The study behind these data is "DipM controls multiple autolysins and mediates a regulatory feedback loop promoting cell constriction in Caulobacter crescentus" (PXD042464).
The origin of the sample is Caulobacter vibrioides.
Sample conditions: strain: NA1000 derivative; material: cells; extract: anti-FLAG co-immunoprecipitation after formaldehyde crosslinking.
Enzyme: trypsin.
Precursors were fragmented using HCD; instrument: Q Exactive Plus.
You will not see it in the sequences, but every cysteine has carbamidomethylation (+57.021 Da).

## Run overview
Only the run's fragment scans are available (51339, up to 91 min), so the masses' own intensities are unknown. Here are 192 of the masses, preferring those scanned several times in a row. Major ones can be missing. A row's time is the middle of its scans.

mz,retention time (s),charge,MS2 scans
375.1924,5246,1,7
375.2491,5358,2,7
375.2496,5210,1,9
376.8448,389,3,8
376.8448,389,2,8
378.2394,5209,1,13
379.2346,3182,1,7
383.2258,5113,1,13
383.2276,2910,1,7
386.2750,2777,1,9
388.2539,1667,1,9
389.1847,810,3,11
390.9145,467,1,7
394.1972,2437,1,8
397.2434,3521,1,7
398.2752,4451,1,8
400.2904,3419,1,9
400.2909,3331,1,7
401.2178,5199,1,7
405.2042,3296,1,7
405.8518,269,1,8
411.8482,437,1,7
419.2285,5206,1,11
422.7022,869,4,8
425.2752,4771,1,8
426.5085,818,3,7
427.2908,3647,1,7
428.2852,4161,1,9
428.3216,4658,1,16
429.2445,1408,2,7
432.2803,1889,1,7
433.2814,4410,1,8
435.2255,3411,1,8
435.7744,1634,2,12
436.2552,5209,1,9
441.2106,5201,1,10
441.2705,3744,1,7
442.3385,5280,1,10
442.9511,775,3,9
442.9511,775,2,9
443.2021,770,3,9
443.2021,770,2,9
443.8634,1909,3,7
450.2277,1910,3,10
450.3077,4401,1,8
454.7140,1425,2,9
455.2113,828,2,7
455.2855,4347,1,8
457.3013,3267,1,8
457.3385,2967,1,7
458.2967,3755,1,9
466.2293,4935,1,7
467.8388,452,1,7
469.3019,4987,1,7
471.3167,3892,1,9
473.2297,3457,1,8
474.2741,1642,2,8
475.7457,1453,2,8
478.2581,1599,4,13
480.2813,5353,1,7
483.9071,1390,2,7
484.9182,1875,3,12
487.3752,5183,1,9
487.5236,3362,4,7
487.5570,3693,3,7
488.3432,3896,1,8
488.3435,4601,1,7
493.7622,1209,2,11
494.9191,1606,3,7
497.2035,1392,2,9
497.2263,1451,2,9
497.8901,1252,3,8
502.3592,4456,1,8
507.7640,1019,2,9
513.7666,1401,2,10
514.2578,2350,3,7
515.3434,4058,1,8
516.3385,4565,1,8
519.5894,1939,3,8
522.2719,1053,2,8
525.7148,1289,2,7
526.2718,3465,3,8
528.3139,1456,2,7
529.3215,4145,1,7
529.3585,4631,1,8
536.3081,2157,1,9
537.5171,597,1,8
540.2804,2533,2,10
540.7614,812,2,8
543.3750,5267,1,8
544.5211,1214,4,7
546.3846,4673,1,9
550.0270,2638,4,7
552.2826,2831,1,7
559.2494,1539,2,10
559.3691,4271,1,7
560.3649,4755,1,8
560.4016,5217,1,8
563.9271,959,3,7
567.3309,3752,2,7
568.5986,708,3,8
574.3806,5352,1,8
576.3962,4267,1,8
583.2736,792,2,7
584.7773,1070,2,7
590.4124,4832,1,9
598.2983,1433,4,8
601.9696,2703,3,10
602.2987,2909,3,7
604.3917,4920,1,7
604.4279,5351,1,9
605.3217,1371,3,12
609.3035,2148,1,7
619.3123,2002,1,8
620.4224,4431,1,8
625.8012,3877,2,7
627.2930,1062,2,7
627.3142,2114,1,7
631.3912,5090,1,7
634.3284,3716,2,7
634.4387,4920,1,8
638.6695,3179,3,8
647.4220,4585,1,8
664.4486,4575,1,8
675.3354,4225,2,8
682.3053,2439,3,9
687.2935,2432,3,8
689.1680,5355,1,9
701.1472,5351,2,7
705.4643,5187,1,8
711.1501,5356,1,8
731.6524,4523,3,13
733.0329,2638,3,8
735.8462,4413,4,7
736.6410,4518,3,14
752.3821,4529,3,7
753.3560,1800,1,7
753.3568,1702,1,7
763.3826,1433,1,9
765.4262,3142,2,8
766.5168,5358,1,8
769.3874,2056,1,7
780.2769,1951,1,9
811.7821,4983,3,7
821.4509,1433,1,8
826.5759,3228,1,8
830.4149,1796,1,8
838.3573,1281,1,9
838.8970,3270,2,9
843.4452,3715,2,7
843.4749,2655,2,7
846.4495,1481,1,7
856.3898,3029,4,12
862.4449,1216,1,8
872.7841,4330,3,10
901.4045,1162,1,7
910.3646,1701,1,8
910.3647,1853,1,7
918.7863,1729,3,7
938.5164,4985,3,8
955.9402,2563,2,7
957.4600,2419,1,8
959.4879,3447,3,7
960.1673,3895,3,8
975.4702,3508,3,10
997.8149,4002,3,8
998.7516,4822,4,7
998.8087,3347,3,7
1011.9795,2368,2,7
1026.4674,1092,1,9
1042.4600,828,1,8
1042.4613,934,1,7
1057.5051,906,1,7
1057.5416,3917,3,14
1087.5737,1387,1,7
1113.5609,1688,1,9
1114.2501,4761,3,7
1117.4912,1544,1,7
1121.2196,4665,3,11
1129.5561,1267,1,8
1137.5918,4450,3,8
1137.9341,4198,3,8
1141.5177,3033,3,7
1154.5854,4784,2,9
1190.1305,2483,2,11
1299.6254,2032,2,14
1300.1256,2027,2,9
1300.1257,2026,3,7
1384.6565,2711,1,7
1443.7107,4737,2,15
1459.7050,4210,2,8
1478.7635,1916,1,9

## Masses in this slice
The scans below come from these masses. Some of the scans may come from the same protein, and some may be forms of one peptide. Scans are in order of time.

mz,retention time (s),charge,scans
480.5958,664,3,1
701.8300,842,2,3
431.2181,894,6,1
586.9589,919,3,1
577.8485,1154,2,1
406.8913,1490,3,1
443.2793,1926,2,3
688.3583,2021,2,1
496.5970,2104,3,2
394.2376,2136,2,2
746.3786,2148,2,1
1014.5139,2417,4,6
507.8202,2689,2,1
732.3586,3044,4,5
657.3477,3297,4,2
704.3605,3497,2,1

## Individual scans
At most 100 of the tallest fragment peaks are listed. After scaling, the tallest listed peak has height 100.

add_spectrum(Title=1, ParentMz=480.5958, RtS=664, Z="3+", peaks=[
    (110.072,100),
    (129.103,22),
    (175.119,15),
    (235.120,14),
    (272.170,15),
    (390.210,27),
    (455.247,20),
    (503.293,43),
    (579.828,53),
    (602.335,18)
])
Possible sequences: {"SGHKREEILGSAR": 0.90}
Protein: TetR-family transcriptional regulator (CCNA_00967, A0A0H3C628)
Assignments: 110.072 -> Imm-H, 579.828 -> y10++, 503.293 -> y5, 390.210 -> y4, 175.119 -> y1

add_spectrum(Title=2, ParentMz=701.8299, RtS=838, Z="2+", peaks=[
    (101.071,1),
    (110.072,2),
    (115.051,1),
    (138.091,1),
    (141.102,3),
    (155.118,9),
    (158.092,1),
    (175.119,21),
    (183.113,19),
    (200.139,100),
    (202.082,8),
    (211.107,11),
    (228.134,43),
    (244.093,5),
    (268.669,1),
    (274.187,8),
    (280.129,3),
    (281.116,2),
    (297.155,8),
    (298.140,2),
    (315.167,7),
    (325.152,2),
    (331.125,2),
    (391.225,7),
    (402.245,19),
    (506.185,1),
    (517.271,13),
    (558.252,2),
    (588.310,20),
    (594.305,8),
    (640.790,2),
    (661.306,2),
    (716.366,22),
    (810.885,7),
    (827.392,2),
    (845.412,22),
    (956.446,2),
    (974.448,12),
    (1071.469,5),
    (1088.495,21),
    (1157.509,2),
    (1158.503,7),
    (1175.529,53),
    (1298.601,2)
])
Possible sequences: {"NLSNEEQADQVR": 0.99}
Protein: Inosine-5'-monophosphate dehydrogenase (guaB, A0A0H3C768)
Assignments: 200.139 -> a2, 1175.529 -> y10, 228.134 -> b2, 716.366 -> y6, 845.412 -> y7, 175.119 -> y1, 1088.495 -> y9, 588.310 -> y5, 402.245 -> y3, 517.271 -> y4, 974.448 -> y8, 211.107 -> b2-NH3, 297.155 -> b3-H2O, 274.187 -> y2, 202.082 -> int. SN, 315.167 -> b3, 1158.503 -> y10-NH3, 244.093 -> int. NE, 1071.469 -> y9-NH3, 298.140 -> b3-NH3, 956.446 -> y8-H2O, 331.125 -> int. SNE, 558.252 -> b5, 1157.509 -> y10-H2O, 158.092 -> y1-NH3, 101.071 -> Imm-Q

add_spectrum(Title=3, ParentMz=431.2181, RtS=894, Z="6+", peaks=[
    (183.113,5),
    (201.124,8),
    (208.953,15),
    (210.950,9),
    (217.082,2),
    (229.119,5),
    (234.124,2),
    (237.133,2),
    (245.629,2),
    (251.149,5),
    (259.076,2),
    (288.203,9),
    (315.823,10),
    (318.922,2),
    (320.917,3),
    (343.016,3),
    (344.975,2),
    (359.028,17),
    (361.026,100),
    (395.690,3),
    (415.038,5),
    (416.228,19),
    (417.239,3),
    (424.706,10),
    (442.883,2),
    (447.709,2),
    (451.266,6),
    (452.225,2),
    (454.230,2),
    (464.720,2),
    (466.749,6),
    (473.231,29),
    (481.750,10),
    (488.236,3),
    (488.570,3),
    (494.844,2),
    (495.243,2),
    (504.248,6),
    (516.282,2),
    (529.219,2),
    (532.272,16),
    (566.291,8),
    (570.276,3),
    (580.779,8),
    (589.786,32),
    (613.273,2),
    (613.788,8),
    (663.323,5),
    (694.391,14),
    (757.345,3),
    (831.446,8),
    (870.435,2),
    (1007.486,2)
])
Possible sequences: {"LHTERDTPGIHVSGHPCRDELR": 0.99}
Protein: Metal-dependent hydrolase (CCNA_02012, A0A0H3C8R5)
Assignments: 473.231 -> y7++, 532.272 -> y4, 315.823 -> y7+++, 424.706 -> y6++, 288.203 -> y2, 613.788 -> y10++, 504.248 -> b9++, 663.323 -> y11++, 251.149 -> b2, 488.570 -> y12+++ isotope, 488.236 -> y12+++, 570.276 -> y9++, 529.219 -> int. PCRD, 1007.486 -> b9, 495.243 -> b9-H2O++, 464.720 -> y7-NH3++

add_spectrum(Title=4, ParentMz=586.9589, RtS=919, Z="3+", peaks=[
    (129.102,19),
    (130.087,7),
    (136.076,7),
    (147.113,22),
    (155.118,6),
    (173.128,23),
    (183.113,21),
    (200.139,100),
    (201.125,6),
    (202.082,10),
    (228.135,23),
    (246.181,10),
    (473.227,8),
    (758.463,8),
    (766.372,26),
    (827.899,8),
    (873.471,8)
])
Possible sequences: {"NLSNEEQADQVREVK": 0.90}
Protein: Inosine-5'-monophosphate dehydrogenase (guaB, A0A0H3C768)
Assignments: 200.139 -> a2, 766.372 -> y13++, 228.135 -> b2, 173.128 -> int. LS-CO, 147.113 -> y1, 183.113 -> int. LS-H2O, 129.102 -> y1-H2O, 246.181 -> y2, 202.082 -> int. SN, 873.471 -> y7, 130.087 -> y1-NH3, 201.125 -> int. LS

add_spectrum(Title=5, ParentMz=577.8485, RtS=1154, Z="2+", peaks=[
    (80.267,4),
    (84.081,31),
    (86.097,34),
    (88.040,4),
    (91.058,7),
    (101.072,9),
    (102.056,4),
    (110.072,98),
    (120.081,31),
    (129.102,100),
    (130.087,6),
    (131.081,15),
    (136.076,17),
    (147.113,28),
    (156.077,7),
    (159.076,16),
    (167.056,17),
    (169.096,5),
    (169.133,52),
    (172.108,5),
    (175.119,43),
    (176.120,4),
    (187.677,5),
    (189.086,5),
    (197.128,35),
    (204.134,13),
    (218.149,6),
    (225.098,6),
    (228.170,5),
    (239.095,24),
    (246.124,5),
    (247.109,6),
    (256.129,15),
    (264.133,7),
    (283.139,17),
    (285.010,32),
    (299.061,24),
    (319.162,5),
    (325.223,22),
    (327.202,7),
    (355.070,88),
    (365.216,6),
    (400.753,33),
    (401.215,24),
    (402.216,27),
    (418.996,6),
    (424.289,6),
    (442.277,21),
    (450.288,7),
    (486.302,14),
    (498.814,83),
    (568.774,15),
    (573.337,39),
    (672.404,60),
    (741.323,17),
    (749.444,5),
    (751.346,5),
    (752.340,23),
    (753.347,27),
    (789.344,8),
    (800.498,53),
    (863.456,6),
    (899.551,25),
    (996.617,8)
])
Possible sequences: {"SAPVKVSPTLR": 0.99}
Protein: D-alanyl-D-alanine serine-type carboxypeptidase CrbA (crbA, A0A0H3C8K5)
Assignments: 498.814 -> y9++, 672.404 -> y6, 800.498 -> y7, 175.119 -> y1, 573.337 -> y5, 86.097 -> Imm-L/I, 400.753 -> y7++, 84.081 -> Imm-K-NH3, 325.223 -> int. PVK, 159.076 -> b2, 256.129 -> b3, 131.081 -> a2, 486.302 -> y4, 996.617 -> y9, 450.288 -> y8++, 424.289 -> int. PVKV, 176.120 -> y1 isotope

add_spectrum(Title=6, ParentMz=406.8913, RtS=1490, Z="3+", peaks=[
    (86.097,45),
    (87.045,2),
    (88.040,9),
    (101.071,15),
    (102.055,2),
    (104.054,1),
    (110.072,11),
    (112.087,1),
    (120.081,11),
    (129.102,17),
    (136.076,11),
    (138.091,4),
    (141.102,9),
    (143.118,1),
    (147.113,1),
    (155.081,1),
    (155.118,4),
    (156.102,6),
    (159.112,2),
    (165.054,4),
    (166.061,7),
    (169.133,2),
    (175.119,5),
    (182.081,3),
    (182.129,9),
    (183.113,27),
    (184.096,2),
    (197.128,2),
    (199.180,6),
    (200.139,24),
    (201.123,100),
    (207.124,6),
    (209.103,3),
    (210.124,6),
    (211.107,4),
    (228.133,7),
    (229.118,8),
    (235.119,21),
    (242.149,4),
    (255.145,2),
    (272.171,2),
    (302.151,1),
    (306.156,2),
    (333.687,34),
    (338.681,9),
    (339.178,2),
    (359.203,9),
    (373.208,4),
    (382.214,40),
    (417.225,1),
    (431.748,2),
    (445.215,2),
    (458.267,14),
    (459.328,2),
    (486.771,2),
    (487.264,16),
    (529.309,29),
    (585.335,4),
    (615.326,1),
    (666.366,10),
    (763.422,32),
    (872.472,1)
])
Possible sequences: {"DLQVPHAVSPR": 0.99}
Protein: Metal-dependent hydrolase (CCNA_02012, A0A0H3C8R5)
Assignments: 201.123 -> a2, 86.097 -> Imm-L/I, 382.214 -> y7++, 333.687 -> y6++, 763.422 -> y7, 529.309 -> y5, 200.139 -> int. QV-CO, 235.119 -> int. PH, 487.264 -> y9-NH3++, 101.071 -> Imm-Q, 458.267 -> y4, 110.072 -> Imm-H, 666.366 -> y6, 88.040 -> a1, 359.203 -> y3, 229.118 -> b2, 228.133 -> int. QV, 207.124 -> int. PH-CO, 175.119 -> y1, 211.107 -> b2-H2O, 373.208 -> y7-H2O++, 242.149 -> int. LQ, 209.103 -> int. HA, 431.748 -> y8++, 169.133 -> int. VP-CO, 306.156 -> int. PHA, 255.145 -> y2-NH3, 486.771 -> y9-H2O++, 272.171 -> y2, 197.128 -> int. VP, 112.087 -> Imm-R-NH3

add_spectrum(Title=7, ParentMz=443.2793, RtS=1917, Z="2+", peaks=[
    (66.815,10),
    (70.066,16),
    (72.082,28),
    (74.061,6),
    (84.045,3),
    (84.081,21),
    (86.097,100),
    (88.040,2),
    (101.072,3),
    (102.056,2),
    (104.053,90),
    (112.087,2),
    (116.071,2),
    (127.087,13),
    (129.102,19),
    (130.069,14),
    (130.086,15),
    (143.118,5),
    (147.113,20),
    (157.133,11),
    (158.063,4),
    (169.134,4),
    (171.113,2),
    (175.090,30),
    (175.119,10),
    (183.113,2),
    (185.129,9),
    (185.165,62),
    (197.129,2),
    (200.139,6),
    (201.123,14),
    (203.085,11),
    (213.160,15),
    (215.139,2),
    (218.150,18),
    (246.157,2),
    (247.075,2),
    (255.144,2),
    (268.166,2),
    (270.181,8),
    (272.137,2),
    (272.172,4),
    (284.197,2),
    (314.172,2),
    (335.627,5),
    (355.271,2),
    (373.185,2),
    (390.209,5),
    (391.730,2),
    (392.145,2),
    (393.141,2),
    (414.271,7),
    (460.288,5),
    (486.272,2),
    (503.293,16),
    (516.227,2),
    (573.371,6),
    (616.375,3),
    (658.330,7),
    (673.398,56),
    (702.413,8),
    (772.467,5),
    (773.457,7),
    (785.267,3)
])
Possible sequences: {"LVGILTNR": 0.99}
Protein: Inosine-5'-monophosphate dehydrogenase (guaB, A0A0H3C768)
Assignments: 86.097 -> Imm-L/I, 185.165 -> a2, 673.398 -> y6, 72.082 -> Imm-V, 503.293 -> y4, 213.160 -> b2, 175.119 -> y1, 270.181 -> b3, 74.061 -> Imm-T, 390.209 -> y3, 772.467 -> y7, 143.118 -> int. GI-CO, 616.375 -> y5, 197.129 -> int. LT-H2O, 373.185 -> y3-NH3, 215.139 -> int. LT, 112.087 -> Imm-R-NH3, 171.113 -> int. GI, 272.137 -> y2-NH3, 284.197 -> int. GIL

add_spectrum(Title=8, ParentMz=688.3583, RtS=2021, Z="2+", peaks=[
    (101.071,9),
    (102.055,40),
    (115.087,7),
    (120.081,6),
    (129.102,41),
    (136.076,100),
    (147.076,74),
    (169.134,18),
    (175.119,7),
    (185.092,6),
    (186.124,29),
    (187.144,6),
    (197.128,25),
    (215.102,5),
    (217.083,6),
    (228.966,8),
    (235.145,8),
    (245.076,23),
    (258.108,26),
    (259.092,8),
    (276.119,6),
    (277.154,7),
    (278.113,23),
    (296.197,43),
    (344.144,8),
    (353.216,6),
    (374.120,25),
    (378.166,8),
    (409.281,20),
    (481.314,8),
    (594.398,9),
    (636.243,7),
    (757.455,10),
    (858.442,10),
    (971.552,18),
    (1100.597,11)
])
Possible sequences: {"GKPVVIYVDEEGA": 0.99}
Protein: Uncharacterized protein (CC_0879, Q9A9T3)
Assignments: 136.076 -> Imm-Y, 147.076 -> y2, 296.197 -> int. PVV, 102.055 -> Imm-E, 186.124 -> b2, 258.108 -> y3-H2O, 197.128 -> int. PV, 374.120 -> int. DEE, 245.076 -> int. DE, 409.281 -> int. PVVI, 971.552 -> b9, 169.134 -> int. PV-CO, 1100.597 -> b10, 757.455 -> b7, 594.398 -> b6, 344.144 -> int. VDE, 481.314 -> b5, 259.092 -> int. EE, 378.166 -> int. YVD, 277.154 -> int. IY, 217.083 -> int. DE-CO, 276.119 -> y3, 215.102 -> int. VD

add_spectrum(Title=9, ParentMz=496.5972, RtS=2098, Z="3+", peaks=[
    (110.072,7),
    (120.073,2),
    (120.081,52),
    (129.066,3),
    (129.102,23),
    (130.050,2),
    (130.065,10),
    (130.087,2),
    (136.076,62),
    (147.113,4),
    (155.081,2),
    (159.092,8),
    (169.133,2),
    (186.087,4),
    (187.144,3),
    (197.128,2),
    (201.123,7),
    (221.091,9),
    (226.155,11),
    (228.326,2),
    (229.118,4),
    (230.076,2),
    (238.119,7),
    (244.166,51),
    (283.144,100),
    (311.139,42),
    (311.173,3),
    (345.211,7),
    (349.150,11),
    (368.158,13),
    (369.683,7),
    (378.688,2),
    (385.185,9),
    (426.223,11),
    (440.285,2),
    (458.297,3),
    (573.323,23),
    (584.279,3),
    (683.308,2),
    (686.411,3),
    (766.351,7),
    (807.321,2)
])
Possible sequences: {"EAKWEGTIDLTPK": 0.99}
Protein: Large ribosomal subunit protein bL21 (rplU, Q9ABB2)
Assignments: 244.166 -> y2, 129.102 -> y1-H2O, 573.323 -> y5, 226.155 -> y2-H2O, 159.092 -> Imm-W, 345.211 -> y3, 147.113 -> y1, 311.173 -> b3-H2O, 686.411 -> y6, 458.297 -> y4, 440.285 -> y4-H2O, 683.308 -> b6-H2O, 130.087 -> y1-NH3

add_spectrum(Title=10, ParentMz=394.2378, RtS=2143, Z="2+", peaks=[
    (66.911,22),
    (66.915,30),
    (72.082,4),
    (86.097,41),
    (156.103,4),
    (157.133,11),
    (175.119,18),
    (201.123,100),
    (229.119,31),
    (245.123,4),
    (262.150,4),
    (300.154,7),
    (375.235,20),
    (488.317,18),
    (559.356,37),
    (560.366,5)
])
Possible sequences: {"DLAILSR": 0.99}
Protein: D-alanyl-D-alanine serine-type carboxypeptidase CrbA (crbA, A0A0H3C8K5)
Assignments: 201.123 -> a2, 86.097 -> Imm-L/I, 559.356 -> y5, 229.119 -> b2, 375.235 -> y3, 175.119 -> y1, 488.317 -> y4, 300.154 -> b3, 262.150 -> y2, 245.123 -> y2-NH3

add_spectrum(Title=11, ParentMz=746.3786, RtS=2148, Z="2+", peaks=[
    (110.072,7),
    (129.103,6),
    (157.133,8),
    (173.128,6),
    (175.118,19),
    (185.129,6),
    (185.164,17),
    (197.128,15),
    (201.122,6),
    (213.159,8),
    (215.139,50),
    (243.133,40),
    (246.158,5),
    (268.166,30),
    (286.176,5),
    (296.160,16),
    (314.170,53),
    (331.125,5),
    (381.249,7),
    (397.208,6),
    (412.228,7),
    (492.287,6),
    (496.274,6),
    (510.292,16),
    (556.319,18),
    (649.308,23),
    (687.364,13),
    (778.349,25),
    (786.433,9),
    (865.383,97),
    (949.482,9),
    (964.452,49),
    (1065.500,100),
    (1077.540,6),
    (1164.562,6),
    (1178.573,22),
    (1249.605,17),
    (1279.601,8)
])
Possible sequences: {"ELALTVSESNAAMR": 0.99}
Protein: DUF2987 domain-containing protein (CCNA_02338, A0A0H3C8T8)
Assignments: 1065.500 -> y10, 865.383 -> y8, 314.170 -> b3, 215.139 -> a2, 964.452 -> y9, 243.133 -> b2, 778.349 -> y7, 649.308 -> y6, 1178.573 -> y11, 175.118 -> y1, 1249.605 -> y12, 296.160 -> b3-H2O, 510.292 -> b5-H2O, 157.133 -> int. LA-CO, 185.129 -> int. LA, 201.122 -> int. TV, 173.128 -> int. TV-CO, 286.176 -> a3, 331.125 -> int. ESN

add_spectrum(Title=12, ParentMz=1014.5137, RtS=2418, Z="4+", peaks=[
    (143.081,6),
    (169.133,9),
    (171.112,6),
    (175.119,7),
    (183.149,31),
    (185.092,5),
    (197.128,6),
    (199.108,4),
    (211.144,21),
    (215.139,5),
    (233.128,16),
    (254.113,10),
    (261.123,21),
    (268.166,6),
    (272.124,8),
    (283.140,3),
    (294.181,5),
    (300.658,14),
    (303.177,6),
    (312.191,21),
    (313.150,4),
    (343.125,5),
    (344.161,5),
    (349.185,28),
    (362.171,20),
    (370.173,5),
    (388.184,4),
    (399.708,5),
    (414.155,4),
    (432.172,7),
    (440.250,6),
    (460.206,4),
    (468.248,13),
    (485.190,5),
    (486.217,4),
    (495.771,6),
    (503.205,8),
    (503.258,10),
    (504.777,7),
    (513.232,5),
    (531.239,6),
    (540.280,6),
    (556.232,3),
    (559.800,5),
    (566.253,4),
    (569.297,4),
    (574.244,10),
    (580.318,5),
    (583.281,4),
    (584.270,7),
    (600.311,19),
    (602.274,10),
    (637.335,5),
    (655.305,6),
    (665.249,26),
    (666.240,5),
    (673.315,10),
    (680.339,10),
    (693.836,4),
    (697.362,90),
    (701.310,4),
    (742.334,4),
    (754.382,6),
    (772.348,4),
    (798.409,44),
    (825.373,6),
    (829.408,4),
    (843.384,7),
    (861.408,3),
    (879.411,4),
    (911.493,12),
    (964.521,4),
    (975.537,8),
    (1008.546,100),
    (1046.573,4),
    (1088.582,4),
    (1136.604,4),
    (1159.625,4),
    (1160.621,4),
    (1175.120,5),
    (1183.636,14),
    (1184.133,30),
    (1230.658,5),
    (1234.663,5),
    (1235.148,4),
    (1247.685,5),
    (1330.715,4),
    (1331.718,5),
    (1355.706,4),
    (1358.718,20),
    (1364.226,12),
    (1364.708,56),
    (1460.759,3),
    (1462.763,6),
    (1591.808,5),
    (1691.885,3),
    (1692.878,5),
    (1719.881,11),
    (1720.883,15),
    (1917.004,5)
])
Possible sequences: no confident match

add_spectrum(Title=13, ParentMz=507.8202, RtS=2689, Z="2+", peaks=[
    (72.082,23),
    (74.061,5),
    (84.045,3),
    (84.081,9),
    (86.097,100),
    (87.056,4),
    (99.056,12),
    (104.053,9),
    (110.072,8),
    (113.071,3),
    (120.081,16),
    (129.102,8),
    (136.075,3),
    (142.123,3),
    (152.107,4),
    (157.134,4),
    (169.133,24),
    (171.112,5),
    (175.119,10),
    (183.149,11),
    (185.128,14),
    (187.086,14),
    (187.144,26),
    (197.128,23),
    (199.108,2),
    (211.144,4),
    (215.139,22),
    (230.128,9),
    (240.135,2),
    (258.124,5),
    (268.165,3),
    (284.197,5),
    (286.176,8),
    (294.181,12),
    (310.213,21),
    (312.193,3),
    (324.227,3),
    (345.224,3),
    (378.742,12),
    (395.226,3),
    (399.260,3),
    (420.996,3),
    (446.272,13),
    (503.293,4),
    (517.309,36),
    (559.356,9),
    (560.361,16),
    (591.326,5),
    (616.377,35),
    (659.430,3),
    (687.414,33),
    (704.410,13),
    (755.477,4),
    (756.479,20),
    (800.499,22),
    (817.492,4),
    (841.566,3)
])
Possible sequences: {"LTLAVATGRL": 0.99}
Protein: Phytoene/squalene synthase family protein (CCNA_02066, A0A0H3CB12)
Assignments: 86.097 -> Imm-L/I, 517.309 -> y5, 616.377 -> y6, 687.414 -> y7, 187.144 -> a2, 72.082 -> Imm-V, 197.128 -> b2-H2O, 800.499 -> y8, 215.139 -> b2, 310.213 -> b3-H2O, 185.128 -> int. LA, 446.272 -> y4, 286.176 -> int. TLA, 284.197 -> int. LAV, 171.112 -> int. AV, 74.061 -> Imm-T, 157.134 -> int. LA-CO, 399.260 -> b4, 268.165 -> int. TLA-H2O, 345.224 -> y3

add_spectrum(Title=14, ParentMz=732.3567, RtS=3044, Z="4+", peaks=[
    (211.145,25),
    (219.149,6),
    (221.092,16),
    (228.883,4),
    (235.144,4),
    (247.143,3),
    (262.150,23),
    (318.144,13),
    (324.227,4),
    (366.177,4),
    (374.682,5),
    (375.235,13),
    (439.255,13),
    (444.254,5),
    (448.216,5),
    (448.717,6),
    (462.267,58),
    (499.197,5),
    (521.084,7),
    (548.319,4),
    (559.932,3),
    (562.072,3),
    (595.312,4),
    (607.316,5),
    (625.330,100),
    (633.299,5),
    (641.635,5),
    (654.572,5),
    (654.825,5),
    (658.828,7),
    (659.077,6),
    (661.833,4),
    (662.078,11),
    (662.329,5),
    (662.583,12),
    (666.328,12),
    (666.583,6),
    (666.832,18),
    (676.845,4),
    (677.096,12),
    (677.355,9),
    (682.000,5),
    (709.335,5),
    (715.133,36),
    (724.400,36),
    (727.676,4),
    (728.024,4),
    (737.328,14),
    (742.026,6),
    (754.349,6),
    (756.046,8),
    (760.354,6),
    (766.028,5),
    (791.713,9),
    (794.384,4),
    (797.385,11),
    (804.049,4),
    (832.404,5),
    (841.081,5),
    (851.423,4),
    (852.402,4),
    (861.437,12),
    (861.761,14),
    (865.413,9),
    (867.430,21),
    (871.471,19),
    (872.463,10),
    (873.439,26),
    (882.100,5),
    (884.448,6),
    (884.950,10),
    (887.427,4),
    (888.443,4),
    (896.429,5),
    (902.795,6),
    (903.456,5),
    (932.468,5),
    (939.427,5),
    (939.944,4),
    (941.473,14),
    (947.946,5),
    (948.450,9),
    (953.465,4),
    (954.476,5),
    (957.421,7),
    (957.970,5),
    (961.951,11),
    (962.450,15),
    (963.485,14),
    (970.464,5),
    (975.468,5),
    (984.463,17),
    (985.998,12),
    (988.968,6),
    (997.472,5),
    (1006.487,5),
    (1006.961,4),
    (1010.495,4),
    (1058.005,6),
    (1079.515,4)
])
Possible sequences: unknown

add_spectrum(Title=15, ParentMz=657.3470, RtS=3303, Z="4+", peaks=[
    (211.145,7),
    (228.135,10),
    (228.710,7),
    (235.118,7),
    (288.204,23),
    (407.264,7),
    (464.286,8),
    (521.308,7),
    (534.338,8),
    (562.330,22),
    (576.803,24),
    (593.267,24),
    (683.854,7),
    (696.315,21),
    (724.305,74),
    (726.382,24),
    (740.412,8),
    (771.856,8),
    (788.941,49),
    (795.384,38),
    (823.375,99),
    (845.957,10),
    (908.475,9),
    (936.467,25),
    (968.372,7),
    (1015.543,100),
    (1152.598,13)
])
Possible sequences: {"RYESGMVINPLTIHPDTTLAEIR": 0.90}
Protein: Inosine-5'-monophosphate dehydrogenase (guaB, A0A0H3C768)
Assignments: 1015.543 -> y9, 823.375 -> b7, 724.305 -> b6, 788.941 -> y14++, 795.384 -> a7, 936.467 -> b8, 576.803 -> y10++, 593.267 -> b5, 288.204 -> y2, 562.330 -> int. PLTIH, 696.315 -> a6, 1152.598 -> y10, 845.957 -> y15++, 228.135 -> int. IN, 740.412 -> y13++, 211.145 -> int. PL, 235.118 -> int. HP

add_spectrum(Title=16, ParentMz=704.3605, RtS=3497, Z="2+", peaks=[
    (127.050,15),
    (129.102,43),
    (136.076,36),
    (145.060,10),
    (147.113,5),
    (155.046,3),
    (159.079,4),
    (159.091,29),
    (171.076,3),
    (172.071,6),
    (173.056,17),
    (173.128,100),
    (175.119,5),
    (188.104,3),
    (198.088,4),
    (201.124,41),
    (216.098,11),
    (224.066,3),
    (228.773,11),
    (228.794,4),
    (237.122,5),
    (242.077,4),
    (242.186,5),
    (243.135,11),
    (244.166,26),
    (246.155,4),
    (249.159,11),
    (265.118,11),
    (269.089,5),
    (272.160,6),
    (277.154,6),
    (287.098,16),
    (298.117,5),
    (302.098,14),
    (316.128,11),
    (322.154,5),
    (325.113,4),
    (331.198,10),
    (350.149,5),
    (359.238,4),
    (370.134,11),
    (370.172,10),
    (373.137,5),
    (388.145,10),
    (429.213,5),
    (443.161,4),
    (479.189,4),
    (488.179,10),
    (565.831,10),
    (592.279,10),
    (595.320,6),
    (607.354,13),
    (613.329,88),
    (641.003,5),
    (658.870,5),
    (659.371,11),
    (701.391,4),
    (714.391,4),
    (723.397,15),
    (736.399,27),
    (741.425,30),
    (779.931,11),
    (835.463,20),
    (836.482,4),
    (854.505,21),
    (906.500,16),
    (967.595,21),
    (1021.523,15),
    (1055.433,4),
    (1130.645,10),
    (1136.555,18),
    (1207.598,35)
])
Possible sequences: {"SIADDAVETFLAR": 0.99}
Protein: TetR-family transcriptional regulator (CCNA_00967, A0A0H3C628)
Assignments: 173.128 -> a2, 201.124 -> b2, 1207.598 -> y11, 736.399 -> y6, 244.166 -> a3, 835.463 -> y7, 1136.555 -> y10, 906.500 -> y8, 1021.523 -> y9, 302.098 -> int. ADD, 607.354 -> y5, 272.160 -> b3, 175.119 -> y1, 373.137 -> int. ADDA, 246.155 -> y2, 359.238 -> y3

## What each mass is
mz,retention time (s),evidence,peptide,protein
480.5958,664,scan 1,SGHKREEILGSAR,TetR-family transcriptional regulator (A0A0H3C628)
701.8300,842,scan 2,NLSNEEQADQVR,guaB
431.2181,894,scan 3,LHTERDTPGIHVSGHPCRDELR,Metal-dependent hydrolase (A0A0H3C8R5)
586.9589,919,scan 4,NLSNEEQADQVREVK,guaB
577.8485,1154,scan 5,SAPVKVSPTLR,crbA
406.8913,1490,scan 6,DLQVPHAVSPR,Metal-dependent hydrolase (A0A0H3C8R5)
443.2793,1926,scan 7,LVGILTNR,guaB
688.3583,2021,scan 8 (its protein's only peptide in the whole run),GKPVVIYVDEEGA,Uncharacterized protein (Q9A9T3) (rests on one peptide)
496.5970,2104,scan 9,EAKWEGTIDLTPK,rplU
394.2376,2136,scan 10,DLAILSR,crbA
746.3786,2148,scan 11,ELALTVSESNAAMR,DUF2987 domain-containing protein (A0A0H3C8T8)
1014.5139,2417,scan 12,no label,-
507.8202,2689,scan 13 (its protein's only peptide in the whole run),LTLAVATGRL,Phytoene/squalene synthase family protein (A0A0H3CB12) (rests on one peptide)
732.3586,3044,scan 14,no label,-
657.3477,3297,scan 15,RYESGMVINPLTIHPDTTLAEIR,guaB
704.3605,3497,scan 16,SIADDAVETFLAR,TetR-family transcriptional regulator (A0A0H3C628)

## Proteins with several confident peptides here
- Scans 1 and 16: 2 peptides of TetR-family transcriptional regulator (CCNA_00967, A0A0H3C628). These scans cover residues 10-22 and 190-202 of its 206 residues.
- Scans 2, 4, 7 and 15: 4 peptides of Inosine-5'-monophosphate dehydrogenase (guaB, A0A0H3C768). These scans cover residues 71-108 and 129-136 of its 487 residues.
- Scans 3 and 6: 2 peptides of Metal-dependent hydrolase (CCNA_02012, A0A0H3C8R5). These scans cover residues 359-380 and 410-420 of its 559 residues.
- Scans 5 and 10: 2 peptides of D-alanyl-D-alanine serine-type carboxypeptidase CrbA (crbA, A0A0H3C8K5). These scans cover residues 203-209 and 350-360 of its 451 residues.